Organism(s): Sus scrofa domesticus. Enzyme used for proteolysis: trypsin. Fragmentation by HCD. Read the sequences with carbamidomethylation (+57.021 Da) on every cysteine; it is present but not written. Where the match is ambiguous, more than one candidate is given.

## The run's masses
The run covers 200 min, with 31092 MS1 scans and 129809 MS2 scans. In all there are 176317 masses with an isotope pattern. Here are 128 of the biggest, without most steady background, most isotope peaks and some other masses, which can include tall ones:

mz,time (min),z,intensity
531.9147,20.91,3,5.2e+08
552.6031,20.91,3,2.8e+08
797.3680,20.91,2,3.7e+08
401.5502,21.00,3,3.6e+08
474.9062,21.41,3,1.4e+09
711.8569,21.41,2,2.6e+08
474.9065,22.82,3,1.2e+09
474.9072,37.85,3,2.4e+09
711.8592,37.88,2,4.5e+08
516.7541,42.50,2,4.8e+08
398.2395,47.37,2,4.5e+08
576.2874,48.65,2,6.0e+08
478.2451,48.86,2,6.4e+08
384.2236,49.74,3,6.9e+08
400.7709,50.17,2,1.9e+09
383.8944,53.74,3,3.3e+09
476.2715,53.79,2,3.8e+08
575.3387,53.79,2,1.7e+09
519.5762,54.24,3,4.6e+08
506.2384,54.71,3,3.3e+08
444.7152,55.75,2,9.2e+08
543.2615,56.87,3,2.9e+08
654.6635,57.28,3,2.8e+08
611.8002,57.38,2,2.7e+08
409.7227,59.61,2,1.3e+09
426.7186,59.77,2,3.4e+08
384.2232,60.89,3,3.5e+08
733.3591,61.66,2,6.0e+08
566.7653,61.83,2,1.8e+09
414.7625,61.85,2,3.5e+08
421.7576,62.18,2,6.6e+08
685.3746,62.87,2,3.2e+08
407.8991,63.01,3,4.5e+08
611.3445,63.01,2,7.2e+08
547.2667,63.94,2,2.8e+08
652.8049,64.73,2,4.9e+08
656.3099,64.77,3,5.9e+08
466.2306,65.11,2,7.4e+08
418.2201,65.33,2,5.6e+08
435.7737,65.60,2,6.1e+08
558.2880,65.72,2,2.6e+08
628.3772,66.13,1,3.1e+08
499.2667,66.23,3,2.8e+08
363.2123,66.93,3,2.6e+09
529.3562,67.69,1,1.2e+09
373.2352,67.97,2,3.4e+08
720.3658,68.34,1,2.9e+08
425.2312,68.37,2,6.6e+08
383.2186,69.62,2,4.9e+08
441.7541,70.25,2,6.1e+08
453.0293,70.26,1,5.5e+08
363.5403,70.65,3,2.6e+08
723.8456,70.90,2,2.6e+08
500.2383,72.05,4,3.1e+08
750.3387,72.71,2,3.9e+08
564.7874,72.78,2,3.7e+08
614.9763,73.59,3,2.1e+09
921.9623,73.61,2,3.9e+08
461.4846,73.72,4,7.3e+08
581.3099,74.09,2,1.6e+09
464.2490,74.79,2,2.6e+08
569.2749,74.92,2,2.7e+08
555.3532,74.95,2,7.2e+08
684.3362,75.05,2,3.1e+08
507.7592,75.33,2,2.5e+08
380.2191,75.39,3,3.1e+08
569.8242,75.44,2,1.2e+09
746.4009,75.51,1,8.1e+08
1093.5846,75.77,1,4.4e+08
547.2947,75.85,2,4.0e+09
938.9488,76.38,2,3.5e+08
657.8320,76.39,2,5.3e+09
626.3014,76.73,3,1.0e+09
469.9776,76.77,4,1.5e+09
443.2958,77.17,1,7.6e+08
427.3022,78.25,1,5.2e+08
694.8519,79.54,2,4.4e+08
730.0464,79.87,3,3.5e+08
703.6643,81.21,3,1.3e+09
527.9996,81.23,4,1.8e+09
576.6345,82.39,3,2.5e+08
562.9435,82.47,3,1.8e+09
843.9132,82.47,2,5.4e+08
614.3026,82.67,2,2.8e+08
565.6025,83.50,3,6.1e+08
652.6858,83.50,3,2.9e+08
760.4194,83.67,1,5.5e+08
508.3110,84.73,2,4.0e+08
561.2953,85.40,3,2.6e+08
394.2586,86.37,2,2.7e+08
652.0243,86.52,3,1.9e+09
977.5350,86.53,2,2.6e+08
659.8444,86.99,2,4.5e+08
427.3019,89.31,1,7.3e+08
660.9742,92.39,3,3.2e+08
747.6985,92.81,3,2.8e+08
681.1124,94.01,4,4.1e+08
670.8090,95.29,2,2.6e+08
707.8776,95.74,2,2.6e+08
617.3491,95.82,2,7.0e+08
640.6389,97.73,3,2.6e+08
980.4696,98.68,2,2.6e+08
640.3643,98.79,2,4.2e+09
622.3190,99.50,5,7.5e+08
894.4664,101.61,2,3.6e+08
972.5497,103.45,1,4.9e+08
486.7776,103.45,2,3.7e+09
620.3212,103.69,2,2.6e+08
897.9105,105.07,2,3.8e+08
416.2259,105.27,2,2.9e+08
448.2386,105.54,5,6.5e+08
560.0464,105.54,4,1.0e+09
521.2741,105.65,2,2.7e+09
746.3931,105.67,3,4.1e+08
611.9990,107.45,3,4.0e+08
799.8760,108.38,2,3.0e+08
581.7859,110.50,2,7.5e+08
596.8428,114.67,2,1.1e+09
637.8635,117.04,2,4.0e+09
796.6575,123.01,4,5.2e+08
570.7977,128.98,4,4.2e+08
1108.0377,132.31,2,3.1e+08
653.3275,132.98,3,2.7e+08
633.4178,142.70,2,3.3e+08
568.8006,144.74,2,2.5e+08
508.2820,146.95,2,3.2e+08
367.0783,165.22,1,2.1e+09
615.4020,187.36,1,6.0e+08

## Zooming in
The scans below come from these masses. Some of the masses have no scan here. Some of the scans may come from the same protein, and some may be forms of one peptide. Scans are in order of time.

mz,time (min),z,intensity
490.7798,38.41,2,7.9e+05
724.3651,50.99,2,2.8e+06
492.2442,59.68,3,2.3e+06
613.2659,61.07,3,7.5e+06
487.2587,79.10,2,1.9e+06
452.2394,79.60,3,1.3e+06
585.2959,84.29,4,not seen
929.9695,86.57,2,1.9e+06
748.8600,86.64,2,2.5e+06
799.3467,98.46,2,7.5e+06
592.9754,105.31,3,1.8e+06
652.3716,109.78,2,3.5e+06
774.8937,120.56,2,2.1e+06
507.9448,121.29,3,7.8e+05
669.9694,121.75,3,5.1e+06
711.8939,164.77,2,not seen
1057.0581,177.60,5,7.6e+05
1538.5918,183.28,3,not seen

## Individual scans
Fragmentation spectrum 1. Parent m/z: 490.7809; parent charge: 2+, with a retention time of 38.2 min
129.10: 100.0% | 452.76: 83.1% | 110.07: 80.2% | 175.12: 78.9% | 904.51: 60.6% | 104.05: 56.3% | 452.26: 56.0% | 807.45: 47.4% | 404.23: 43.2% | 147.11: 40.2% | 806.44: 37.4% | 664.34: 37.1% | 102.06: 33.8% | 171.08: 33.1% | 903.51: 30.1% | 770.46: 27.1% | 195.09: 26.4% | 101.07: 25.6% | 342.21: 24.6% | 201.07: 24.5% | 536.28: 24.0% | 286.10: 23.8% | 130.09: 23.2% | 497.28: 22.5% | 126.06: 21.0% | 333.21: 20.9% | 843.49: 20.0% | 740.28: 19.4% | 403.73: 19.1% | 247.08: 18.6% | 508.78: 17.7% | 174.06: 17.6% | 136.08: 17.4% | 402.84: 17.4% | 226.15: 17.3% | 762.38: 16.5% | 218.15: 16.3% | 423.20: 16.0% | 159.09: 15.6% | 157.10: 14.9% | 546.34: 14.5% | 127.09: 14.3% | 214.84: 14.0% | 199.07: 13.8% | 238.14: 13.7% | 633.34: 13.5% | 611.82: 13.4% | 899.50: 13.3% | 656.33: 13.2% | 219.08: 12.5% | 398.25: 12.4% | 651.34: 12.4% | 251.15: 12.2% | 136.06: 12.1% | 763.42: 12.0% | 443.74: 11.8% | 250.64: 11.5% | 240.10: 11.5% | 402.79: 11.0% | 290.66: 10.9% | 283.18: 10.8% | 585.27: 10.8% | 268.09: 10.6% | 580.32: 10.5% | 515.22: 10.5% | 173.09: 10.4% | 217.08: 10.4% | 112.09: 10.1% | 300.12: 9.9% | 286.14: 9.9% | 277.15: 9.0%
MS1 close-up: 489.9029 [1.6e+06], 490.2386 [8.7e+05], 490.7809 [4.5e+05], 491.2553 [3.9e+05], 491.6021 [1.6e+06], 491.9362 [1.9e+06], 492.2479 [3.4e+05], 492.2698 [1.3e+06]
Call: HGVELQVAK, probability 0.99
Protein: Aldehyde dehydrogenase domain-containing protein (A0A4X1VYZ8)
Annotation: [(101.07, "immonium Q"), (102.06, "immonium E"), (110.07, "immonium H"), (129.10, "y1-H2O+"), (130.09, "y1-NH3+"), (147.11, "y1+"), (195.09, "b2+"), (218.15, "y2+"), (423.20, "b4+"), (536.28, "b5+"), (664.34, "b6+"), (763.42, "b7+"), (843.49, "y8+")]

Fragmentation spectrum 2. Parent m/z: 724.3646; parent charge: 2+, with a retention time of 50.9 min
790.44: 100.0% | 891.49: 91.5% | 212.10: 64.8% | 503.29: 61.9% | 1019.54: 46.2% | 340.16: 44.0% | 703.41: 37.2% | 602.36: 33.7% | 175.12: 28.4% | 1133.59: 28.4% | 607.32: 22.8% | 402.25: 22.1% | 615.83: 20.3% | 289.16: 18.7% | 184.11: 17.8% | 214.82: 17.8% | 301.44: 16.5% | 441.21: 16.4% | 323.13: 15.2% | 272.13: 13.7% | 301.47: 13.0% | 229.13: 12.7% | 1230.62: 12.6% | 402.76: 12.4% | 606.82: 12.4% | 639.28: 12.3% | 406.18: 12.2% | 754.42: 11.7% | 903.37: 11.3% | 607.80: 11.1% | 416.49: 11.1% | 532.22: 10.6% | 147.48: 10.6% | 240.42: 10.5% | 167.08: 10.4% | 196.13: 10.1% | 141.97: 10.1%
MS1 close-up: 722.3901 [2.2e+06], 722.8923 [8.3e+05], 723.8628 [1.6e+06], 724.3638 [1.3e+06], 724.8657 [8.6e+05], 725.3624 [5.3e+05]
Call: ESPNQTSTVTLNR isolated at M+1, probability 0.90
Annotation: [(175.12, "y1+"), (184.11, "int PN-CO"), (212.10, "int PN"), (272.13, "y2-NH3+"), (289.16, "y2+"), (340.16, "int PNQ"), (402.25, "y3+"), (441.21, "int PNQT"), (503.29, "y4+"), (602.36, "y5+"), (606.82, "y11-H2O++"), (607.32, "y11-NH3++"), (615.83, "y11++"), (639.28, "b6-H2O+"), (703.41, "y6+"), (790.44, "y7+"), (891.49, "y8+"), (1019.54, "y9+"), (1133.59, "y10+"), (1230.62, "y11+")]

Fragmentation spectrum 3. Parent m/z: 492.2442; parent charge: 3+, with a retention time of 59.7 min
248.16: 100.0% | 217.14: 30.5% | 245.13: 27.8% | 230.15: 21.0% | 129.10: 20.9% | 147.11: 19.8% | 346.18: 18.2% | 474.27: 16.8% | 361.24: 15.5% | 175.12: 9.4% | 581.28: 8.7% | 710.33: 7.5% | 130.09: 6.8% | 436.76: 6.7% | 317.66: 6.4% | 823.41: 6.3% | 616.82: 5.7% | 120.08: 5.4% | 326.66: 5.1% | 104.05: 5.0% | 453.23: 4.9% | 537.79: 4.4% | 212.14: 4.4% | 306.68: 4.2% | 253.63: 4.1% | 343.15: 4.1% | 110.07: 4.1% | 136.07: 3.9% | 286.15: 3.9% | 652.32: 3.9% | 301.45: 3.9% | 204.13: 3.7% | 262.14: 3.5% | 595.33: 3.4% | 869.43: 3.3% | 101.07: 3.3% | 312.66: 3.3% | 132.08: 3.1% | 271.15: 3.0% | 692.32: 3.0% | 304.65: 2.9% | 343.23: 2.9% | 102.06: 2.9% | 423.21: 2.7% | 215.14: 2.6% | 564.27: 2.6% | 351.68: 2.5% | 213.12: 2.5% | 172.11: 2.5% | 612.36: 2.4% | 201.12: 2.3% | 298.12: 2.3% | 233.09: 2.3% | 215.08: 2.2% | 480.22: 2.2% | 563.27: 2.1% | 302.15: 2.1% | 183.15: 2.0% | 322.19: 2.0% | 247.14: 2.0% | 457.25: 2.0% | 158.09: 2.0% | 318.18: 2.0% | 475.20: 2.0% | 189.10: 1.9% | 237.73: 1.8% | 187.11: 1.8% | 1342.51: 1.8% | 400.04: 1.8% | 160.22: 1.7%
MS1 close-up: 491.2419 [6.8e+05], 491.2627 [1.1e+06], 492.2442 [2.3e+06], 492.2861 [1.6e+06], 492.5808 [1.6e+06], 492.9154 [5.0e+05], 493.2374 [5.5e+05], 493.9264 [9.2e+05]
Call: ERHTQLEQMFR, probability 0.99
Protein: Ribosome maturation protein SBDS (SBDS, A0A4X1SX17)
Annotation: [(101.07, "immonium Q"), (102.06, "a1+"), (104.05, "immonium M"), (110.07, "immonium H"), (120.08, "immonium F"), (158.09, "y1-NH3+"), (175.12, "y1+"), (253.63, "b4-H2O++"), (286.15, "b2+"), (317.66, "b5-H2O++"), (322.19, "y2+"), (326.66, "b5++"), (423.21, "b3+"), (453.23, "y3+"), (563.27, "y4-H2O+"), (564.27, "y4-NH3+"), (581.28, "y4+"), (652.32, "b5+"), (692.32, "y5-H2O+"), (710.33, "y5+"), (823.41, "y6+")]

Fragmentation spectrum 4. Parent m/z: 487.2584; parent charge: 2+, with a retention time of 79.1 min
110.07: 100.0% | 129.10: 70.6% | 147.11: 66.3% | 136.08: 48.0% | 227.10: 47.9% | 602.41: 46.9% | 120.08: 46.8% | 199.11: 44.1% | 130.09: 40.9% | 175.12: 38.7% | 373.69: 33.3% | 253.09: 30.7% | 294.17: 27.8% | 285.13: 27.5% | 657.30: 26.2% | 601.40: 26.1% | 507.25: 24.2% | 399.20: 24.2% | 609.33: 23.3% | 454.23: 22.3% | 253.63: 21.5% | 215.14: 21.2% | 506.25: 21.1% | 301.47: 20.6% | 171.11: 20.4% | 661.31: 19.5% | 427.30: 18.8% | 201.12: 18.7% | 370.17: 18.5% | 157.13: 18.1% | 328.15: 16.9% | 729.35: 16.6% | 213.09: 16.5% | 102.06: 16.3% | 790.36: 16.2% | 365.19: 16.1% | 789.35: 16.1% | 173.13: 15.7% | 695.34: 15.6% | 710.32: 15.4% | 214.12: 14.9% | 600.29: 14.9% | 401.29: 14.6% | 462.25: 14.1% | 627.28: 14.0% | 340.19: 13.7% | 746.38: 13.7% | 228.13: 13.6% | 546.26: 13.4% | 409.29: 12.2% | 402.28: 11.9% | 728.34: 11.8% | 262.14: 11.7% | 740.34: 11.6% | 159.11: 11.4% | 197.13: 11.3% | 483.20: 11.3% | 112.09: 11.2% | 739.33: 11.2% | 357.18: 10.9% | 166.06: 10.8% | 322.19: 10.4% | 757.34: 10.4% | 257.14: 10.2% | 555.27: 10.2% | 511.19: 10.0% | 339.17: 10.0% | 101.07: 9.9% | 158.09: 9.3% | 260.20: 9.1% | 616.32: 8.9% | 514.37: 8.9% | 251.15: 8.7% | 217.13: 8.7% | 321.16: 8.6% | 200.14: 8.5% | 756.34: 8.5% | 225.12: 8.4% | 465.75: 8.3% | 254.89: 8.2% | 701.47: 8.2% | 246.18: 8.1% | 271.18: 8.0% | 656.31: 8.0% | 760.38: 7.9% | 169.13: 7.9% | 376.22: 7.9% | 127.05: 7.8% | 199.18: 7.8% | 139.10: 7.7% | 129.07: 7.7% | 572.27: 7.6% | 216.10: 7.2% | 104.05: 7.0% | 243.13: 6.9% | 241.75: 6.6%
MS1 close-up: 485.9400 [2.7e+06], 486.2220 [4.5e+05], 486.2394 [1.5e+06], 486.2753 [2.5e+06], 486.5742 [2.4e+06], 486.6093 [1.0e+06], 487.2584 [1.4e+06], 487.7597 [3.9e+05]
Call: QVFHDSLK, probability 0.90
Protein: G-protein coupled receptors family 1 profile domain-containing protein (A0A8D1RJ91)
Annotation: [(101.07, "a1+"), (110.07, "immonium H"), (120.08, "immonium F"), (129.10, "y1-H2O+"), (130.09, "y1-NH3+"), (147.11, "y1+"), (200.14, "a2+"), (228.13, "b2+"), (260.20, "y2+"), (373.69, "y6++"), (462.25, "y4+"), (627.28, "b5+"), (729.35, "y6-NH3+"), (746.38, "y6+")]
Probable co-eluting peptide: RHPDYSVSLLLR/3 at m/z 485.94, with y1+ 175.12, b2+ 294.17, y3+ 401.29, b4+ 506.25, y4+ 514.37, y5+ 601.40, b6+ 756.34

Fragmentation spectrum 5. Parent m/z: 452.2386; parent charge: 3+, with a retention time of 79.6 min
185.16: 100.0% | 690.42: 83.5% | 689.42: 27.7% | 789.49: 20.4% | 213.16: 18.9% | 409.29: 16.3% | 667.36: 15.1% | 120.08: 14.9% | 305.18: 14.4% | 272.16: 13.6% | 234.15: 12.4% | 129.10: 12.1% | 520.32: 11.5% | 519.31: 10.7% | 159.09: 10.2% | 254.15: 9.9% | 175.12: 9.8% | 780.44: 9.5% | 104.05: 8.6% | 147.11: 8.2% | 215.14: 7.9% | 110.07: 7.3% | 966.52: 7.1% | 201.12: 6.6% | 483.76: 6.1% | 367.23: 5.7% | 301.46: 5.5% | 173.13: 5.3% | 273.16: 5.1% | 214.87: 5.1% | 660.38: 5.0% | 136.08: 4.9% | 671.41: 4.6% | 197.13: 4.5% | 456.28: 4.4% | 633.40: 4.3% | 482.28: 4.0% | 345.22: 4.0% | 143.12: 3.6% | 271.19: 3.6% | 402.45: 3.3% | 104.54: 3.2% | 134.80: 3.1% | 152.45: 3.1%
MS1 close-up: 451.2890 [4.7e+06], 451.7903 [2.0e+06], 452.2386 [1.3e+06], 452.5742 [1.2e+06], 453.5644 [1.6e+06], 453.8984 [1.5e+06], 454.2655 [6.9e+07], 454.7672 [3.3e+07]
Call: MGTVWINAHGLR, probability 0.90
Protein: Aldehyde dehydrogenase domain-containing protein (A0A4X1VYZ8)
Annotation: [(104.05, "immonium M"), (110.07, "immonium H"), (159.09, "immonium W"), (175.12, "y1+"), (345.22, "y3+"), (482.28, "y4+"), (483.76, "y8++"), (667.36, "y6+"), (780.44, "y7+"), (966.52, "y8+")]

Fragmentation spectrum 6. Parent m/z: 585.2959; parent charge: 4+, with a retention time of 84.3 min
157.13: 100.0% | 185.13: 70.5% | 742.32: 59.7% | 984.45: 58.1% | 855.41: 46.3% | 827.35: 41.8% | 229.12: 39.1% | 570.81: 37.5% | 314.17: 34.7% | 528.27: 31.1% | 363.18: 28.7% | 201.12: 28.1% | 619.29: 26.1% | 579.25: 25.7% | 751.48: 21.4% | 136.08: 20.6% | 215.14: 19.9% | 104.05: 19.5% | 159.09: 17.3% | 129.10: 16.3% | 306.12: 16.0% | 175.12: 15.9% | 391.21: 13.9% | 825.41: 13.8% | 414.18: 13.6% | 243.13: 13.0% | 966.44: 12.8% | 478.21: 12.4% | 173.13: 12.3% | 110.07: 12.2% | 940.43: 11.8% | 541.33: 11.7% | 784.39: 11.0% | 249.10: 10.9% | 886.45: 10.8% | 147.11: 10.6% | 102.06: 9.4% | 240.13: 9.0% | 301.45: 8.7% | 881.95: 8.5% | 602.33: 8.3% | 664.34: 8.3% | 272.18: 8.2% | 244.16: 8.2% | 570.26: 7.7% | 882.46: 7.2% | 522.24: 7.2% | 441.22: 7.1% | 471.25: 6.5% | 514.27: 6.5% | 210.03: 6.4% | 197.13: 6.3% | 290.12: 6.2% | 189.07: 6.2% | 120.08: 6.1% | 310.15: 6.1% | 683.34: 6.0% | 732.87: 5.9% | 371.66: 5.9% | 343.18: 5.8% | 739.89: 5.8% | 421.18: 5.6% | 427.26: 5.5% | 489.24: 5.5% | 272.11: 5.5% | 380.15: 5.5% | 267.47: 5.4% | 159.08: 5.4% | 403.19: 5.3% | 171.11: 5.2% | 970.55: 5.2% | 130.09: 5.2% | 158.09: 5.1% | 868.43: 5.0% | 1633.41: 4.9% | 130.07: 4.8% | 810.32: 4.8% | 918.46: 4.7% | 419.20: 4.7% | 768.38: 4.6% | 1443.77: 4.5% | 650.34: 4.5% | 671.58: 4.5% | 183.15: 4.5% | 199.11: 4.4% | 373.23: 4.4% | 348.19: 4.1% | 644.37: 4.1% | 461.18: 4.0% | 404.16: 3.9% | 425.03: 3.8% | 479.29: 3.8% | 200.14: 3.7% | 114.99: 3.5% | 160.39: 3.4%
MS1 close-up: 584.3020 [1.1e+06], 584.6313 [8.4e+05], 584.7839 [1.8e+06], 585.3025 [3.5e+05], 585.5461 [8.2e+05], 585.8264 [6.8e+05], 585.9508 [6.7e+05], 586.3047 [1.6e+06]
Call: MGTVWINAHGLRDPAVPTGGCK isolated at M+1, probability 0.99
Protein: Aldehyde dehydrogenase domain-containing protein (A0A4X1VYZ8)
Annotation: [(104.05, "immonium M"), (110.07, "immonium H"), (129.10, "y1-H2O+"), (130.09, "y1-NH3+"), (147.11, "y1+"), (159.09, "immonium W"), (189.07, "b2+"), (272.11, "b3-H2O+"), (290.12, "b3+"), (310.15, "y6++"), (404.16, "y4-NH3+"), (421.18, "y4+"), (522.24, "y5+"), (619.29, "y6+"), (650.34, "y18+++"), (664.34, "y13++"), (732.87, "y14++"), (784.39, "b7-H2O+"), (825.41, "y16++"), (855.41, "b8-H2O+"), (868.43, "y9-H2O+"), (881.95, "y17++"), (886.45, "y9+"), (984.45, "y10-NH3+")]

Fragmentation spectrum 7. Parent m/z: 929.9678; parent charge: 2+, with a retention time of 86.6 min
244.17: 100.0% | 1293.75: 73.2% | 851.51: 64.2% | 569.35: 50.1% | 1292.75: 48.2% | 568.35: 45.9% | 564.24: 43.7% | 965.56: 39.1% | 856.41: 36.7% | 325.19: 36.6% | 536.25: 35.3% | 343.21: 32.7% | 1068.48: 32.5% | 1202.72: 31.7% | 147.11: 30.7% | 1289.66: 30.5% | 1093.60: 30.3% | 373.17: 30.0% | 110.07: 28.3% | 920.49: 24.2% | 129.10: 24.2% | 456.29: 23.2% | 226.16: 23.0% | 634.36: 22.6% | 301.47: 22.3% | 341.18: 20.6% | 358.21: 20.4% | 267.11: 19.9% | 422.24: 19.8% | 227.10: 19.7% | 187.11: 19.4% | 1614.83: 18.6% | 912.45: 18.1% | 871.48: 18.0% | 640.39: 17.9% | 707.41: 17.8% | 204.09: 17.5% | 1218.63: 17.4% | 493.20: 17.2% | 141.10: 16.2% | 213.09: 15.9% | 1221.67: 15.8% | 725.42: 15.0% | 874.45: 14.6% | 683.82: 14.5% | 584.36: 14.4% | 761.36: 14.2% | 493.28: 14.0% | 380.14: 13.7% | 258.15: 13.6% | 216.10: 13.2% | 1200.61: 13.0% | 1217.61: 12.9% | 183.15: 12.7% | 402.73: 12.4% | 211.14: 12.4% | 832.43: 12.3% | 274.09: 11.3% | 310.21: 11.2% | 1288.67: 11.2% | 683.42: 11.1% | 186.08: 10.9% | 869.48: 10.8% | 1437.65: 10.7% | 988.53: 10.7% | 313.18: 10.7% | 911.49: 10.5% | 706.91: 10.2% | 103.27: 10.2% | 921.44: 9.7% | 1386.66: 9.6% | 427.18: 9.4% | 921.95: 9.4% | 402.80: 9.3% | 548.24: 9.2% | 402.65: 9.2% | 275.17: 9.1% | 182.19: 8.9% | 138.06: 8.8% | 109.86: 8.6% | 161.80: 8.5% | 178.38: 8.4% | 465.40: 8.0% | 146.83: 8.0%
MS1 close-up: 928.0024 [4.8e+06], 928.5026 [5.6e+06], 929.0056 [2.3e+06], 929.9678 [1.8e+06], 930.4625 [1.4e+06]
Call: SVTDYAQQNPAVQLPAR isolated at M+1, probability 0.70; alternatively SVTDYAQ(deam)QNPAVQLPAR, probability 0.15
Protein: Unconventional myosin-VI (MYO6, Q29122)
Annotation for the first candidate: [(187.11, "b2+"), (343.21, "y3+"), (456.29, "y4+"), (548.24, "b5-H2O+"), (584.36, "y5+"), (683.42, "y6+"), (851.51, "y8+"), (965.56, "y9+"), (1093.60, "y10+"), (1221.67, "y11+")]

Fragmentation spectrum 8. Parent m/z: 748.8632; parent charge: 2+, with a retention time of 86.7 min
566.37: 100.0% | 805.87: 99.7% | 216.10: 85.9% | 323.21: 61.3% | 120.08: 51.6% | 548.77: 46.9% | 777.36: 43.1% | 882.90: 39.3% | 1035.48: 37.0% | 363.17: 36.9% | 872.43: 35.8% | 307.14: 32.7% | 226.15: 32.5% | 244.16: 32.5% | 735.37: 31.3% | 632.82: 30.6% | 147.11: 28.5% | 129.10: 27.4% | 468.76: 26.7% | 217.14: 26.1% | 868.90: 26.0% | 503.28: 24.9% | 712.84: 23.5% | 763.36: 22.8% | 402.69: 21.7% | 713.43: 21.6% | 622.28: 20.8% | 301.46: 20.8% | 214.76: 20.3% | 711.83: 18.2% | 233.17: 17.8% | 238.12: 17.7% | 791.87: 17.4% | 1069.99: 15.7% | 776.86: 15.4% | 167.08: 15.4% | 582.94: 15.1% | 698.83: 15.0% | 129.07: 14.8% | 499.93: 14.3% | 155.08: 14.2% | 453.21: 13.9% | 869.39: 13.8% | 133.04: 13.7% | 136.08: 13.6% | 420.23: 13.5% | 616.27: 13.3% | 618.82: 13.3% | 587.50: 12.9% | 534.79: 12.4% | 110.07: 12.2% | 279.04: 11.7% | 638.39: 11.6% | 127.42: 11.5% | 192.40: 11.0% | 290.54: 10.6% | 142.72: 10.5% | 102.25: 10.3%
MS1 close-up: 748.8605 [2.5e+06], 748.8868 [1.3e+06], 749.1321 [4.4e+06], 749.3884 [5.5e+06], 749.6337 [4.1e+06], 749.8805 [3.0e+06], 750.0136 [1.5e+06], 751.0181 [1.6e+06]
Call: TNFVYHLSDLCK, probability 0.99
Protein: Joining chain of multimeric IgA and IgM (JCHAIN, A0A8D0VP72)
Annotation: [(110.07, "immonium H"), (120.08, "immonium F"), (129.10, "y1-H2O+"), (133.04, "immonium C(cam)"), (136.08, "immonium Y"), (147.11, "y1+"), (216.10, "b2+"), (307.14, "y2+"), (363.17, "b3+"), (420.23, "y3+"), (453.21, "int HLSD"), (622.28, "y5+"), (735.37, "y6+"), (872.43, "y7+"), (1035.48, "y8+")]

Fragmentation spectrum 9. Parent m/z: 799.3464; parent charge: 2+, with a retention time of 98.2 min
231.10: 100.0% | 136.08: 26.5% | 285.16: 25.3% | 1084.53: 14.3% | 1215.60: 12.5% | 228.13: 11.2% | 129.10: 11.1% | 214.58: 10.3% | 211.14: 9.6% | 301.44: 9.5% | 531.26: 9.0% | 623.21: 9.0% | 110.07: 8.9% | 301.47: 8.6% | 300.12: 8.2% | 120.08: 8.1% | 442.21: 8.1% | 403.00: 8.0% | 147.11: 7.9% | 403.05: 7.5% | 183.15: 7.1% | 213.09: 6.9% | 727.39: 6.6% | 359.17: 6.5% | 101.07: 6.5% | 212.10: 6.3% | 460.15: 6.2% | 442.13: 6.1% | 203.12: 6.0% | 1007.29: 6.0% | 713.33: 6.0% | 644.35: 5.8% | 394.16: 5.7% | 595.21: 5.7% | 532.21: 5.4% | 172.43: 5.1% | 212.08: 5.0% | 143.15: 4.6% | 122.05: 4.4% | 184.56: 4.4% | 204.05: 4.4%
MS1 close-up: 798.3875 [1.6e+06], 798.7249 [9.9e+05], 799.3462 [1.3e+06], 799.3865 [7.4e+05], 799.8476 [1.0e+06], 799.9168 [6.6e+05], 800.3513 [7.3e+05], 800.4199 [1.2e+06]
Call: MVQTALTPDSCYPD, probability 0.90
Protein: Joining chain of multimeric IgA and IgM (JCHAIN, A0A8D0VP72)
Annotation: [(101.07, "immonium Q"), (136.08, "immonium Y"), (203.12, "a2+"), (213.09, "y2-H2O+"), (228.13, "int VQ"), (231.10, "y2+"), (300.12, "int PDS"), (359.17, "b3+"), (394.16, "y3+"), (442.21, "b4-H2O+"), (460.15, "int PDSC"), (531.26, "b5+"), (623.21, "y5-H2O+"), (644.35, "b6+"), (727.39, "b7-H2O+")]

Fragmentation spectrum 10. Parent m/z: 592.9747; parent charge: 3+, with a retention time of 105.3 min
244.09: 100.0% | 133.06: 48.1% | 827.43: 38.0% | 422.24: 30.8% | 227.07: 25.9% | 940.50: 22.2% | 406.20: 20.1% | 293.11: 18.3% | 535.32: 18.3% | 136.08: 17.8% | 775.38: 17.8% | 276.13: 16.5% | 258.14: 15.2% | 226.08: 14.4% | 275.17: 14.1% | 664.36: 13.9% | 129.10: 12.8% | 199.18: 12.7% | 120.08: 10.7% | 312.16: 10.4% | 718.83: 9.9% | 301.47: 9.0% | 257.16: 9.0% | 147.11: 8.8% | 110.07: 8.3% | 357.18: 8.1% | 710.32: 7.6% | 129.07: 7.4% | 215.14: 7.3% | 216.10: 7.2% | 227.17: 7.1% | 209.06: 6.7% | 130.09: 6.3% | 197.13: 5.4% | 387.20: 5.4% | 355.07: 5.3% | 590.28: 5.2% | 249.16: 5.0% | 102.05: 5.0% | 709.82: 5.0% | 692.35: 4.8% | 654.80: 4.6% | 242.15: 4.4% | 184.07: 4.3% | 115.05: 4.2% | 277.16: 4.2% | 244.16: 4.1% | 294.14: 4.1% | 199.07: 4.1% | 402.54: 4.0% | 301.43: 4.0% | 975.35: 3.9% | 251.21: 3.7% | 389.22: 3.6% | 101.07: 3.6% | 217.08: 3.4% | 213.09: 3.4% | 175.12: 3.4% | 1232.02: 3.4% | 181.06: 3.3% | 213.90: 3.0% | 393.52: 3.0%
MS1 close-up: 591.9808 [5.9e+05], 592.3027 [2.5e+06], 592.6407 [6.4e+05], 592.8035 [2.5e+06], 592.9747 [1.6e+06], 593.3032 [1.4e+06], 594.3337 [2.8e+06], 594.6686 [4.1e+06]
Call: LLIQESVWDETMRR isolated at M+1, probability 0.90
Protein: Aldehyde dehydrogenase domain-containing protein (A0A4X1VYZ8)
Annotation: [(101.07, "immonium Q"), (102.05, "immonium E"), (175.12, "y1+"), (199.18, "a2+"), (227.17, "b2+"), (590.28, "y9++"), (654.80, "y10++"), (692.35, "y5+"), (709.82, "y11-H2O++"), (710.32, "y11-NH3++"), (718.83, "y11++"), (775.38, "y12++")]

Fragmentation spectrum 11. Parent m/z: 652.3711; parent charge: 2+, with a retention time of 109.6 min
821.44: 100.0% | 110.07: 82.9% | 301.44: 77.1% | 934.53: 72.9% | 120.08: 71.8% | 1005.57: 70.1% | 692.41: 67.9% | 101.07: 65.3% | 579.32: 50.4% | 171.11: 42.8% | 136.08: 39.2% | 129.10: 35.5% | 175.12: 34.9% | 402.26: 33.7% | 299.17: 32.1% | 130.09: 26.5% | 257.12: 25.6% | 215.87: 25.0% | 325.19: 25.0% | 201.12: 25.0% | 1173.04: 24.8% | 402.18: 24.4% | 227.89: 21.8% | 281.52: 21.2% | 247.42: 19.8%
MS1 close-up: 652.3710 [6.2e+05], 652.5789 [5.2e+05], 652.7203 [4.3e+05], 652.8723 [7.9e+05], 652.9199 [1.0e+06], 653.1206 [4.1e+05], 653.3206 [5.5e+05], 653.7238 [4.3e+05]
Call: LGQALELAYGLR, probability 0.99
Protein: Aldehyde dehydrogenase domain-containing protein (A0A4X1VYZ8)
Annotation: [(101.07, "immonium Q"), (136.08, "immonium Y"), (171.11, "b2+"), (175.12, "y1+"), (257.12, "int GQA"), (299.17, "b3+"), (579.32, "y5+"), (692.41, "y6+"), (821.44, "y7+"), (934.53, "y8+"), (1005.57, "y9+")]

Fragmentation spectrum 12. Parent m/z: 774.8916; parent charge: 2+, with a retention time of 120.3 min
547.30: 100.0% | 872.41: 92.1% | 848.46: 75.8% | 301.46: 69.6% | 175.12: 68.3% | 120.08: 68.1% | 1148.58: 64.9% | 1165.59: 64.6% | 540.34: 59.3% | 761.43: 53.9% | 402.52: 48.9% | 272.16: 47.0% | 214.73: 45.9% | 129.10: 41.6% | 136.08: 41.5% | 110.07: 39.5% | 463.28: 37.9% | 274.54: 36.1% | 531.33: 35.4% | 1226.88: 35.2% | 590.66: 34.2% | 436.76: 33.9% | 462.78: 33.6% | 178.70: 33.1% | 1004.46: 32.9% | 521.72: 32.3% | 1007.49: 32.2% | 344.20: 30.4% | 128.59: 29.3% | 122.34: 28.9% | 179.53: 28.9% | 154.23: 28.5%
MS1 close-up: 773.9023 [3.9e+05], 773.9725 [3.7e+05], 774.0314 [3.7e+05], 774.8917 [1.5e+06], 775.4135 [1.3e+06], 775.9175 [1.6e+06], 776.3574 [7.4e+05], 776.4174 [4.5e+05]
Call: ASLENWSTLPGAFR, probability 0.90
Protein: Aldehyde dehydrogenase domain-containing protein (A0A4X1VYZ8)
Annotation: [(120.08, "immonium F"), (175.12, "y1+"), (272.16, "b3+"), (547.30, "y5+"), (761.43, "y7+"), (848.46, "y8+"), (1148.58, "y10+")]

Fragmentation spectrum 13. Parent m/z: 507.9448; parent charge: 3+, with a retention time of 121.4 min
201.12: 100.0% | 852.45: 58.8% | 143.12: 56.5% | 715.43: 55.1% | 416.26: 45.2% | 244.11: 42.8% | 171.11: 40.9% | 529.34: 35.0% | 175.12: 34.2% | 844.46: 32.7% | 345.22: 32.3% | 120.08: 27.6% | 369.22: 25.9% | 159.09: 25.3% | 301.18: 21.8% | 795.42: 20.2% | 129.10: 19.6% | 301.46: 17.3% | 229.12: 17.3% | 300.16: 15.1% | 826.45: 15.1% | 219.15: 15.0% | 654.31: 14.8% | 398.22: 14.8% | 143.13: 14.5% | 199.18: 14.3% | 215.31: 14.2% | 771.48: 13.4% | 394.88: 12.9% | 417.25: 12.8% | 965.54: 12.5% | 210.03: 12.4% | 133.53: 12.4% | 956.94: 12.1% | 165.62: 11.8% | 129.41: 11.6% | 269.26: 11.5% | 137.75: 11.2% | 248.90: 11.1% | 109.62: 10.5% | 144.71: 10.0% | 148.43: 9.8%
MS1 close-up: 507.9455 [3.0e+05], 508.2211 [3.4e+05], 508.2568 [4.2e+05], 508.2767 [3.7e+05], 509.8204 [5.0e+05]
Call: DIASGLIGPLIHCR, probability 0.90
Protein: Ceruloplasmin (I3VKE6)
Annotation: [(175.12, "y1+"), (201.12, "a2+"), (229.12, "b2+"), (300.16, "b3+"), (398.22, "y6++"), (795.42, "y6+"), (852.45, "y7+"), (965.54, "y8+")]

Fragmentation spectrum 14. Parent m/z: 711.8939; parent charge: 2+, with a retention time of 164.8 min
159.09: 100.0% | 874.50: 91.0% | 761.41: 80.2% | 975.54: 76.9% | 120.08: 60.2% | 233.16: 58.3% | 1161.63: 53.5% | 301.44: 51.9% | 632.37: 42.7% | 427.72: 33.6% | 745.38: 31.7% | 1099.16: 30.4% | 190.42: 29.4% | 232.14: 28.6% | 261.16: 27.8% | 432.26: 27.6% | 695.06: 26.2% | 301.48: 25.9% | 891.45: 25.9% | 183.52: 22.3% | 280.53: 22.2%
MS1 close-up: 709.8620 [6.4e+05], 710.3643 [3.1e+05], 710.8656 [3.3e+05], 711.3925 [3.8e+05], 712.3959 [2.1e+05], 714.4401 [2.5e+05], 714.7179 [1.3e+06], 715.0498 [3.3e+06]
Call: LFWTLESLVTGR isolated at M+1, probability 0.99
Protein: Aldehyde dehydrogenase domain-containing protein (A0A4X1VYZ8)
Annotation: [(120.08, "immonium F"), (159.09, "immonium W"), (232.14, "y2+"), (233.16, "a2+"), (261.16, "b2+"), (432.26, "y4+"), (632.37, "y6+"), (761.41, "y7+"), (874.50, "y8+"), (975.54, "y9+"), (1161.63, "y10+")]

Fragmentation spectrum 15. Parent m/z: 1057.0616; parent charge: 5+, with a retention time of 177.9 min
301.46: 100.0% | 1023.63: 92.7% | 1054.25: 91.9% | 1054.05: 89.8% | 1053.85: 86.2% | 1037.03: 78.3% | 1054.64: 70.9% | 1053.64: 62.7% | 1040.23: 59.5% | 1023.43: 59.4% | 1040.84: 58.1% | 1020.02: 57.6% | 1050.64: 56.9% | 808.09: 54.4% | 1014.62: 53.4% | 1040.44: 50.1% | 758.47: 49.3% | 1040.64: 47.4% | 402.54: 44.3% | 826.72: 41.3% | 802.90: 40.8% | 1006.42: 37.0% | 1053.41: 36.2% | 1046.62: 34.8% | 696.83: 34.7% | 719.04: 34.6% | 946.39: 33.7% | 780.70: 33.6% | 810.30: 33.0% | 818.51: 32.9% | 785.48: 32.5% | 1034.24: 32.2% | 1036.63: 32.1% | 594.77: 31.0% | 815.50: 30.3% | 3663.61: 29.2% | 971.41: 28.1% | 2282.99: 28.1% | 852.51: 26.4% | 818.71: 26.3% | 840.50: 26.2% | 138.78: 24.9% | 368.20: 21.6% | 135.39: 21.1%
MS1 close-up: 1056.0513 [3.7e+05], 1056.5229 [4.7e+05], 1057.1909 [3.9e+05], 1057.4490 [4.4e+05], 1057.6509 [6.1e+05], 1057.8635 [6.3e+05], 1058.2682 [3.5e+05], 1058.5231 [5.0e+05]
Call: no peptide assigned

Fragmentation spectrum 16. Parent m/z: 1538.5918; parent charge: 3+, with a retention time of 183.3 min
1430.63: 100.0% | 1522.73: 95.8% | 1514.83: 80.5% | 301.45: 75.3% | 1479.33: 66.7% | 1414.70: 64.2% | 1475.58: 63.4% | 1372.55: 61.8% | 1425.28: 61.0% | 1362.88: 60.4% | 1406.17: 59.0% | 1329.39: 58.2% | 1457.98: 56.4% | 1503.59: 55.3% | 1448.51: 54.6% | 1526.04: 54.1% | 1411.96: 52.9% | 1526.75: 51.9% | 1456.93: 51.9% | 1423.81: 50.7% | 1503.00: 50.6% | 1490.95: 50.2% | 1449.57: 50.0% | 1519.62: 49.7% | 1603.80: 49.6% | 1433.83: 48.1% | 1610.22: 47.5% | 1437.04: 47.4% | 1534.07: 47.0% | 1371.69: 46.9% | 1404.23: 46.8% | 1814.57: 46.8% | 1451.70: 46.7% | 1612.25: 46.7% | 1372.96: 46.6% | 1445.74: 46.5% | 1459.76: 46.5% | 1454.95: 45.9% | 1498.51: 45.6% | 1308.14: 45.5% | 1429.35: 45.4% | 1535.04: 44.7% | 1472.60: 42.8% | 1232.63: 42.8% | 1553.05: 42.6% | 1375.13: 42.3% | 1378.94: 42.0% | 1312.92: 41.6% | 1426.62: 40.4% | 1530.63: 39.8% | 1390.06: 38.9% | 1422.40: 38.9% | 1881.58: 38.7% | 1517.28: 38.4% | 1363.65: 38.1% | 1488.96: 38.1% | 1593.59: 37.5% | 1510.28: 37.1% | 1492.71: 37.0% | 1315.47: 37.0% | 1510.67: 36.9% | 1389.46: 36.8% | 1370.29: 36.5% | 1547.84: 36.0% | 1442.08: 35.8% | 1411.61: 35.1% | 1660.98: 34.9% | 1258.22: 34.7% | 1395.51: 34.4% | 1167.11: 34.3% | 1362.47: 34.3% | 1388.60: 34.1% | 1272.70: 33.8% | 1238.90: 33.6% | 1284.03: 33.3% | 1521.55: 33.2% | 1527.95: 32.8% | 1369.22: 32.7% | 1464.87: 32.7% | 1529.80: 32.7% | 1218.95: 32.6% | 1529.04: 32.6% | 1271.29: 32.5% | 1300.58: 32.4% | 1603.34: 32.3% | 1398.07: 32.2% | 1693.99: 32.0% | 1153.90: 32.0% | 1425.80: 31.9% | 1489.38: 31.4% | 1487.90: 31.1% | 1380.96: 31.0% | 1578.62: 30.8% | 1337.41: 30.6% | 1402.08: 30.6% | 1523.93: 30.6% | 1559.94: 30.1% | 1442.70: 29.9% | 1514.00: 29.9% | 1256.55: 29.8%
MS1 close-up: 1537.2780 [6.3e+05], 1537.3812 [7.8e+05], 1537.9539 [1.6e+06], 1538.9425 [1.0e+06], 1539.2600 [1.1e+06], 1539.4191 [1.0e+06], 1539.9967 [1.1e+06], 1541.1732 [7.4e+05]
Call: unassigned

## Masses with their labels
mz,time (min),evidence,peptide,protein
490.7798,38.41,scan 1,HGVELQVAK,Aldehyde dehydrogenase domain-containing protein (A0A4X1VYZ8)
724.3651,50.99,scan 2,ESPNQTSTVTLNR isolated at M+1,-
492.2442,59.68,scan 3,ERHTQLEQMFR,SBDS
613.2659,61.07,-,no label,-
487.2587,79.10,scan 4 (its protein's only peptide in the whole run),QVFHDSLK,G-protein coupled receptors family 1 profile domain-containing protein (A0A8D1RJ91) (rests on one peptide)
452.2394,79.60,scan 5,MGTVWINAHGLR,Aldehyde dehydrogenase domain-containing protein (A0A4X1VYZ8)
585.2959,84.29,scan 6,MGTVWINAHGLRDPAVPTGGCK isolated at M+1,Aldehyde dehydrogenase domain-containing protein (A0A4X1VYZ8)
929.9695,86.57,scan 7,SVTDYAQQNPAVQLPAR isolated at M+1 (uncertain),MYO6
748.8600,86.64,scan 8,TNFVYHLSDLCK,JCHAIN
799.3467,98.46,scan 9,MVQTALTPDSCYPD,JCHAIN
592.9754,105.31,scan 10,LLIQESVWDETMRR isolated at M+1,Aldehyde dehydrogenase domain-containing protein (A0A4X1VYZ8)
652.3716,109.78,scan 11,LGQALELAYGLR,Aldehyde dehydrogenase domain-containing protein (A0A4X1VYZ8)
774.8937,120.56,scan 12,ASLENWSTLPGAFR,Aldehyde dehydrogenase domain-containing protein (A0A4X1VYZ8)
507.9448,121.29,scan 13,DIASGLIGPLIHCR,Ceruloplasmin (I3VKE6)
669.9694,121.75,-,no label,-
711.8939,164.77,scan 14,LFWTLESLVTGR isolated at M+1,Aldehyde dehydrogenase domain-containing protein (A0A4X1VYZ8)
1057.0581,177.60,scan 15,no label,-
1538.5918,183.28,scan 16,no label,-

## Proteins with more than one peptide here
- Scans 1, 5, 6, 10, 11, 12 and 14: 7 peptides of Aldehyde dehydrogenase domain-containing protein (A0A4X1VYZ8). These scans cover residues 192-205, 222-233, 413-426, 539-572 and 717-725 of its 906 residues.
- Scans 8 and 9: 2 peptides of Joining chain of multimeric IgA and IgM (JCHAIN, A0A8D0VP72). These scans cover residues 110-121 and 173-186 of its 186 residues.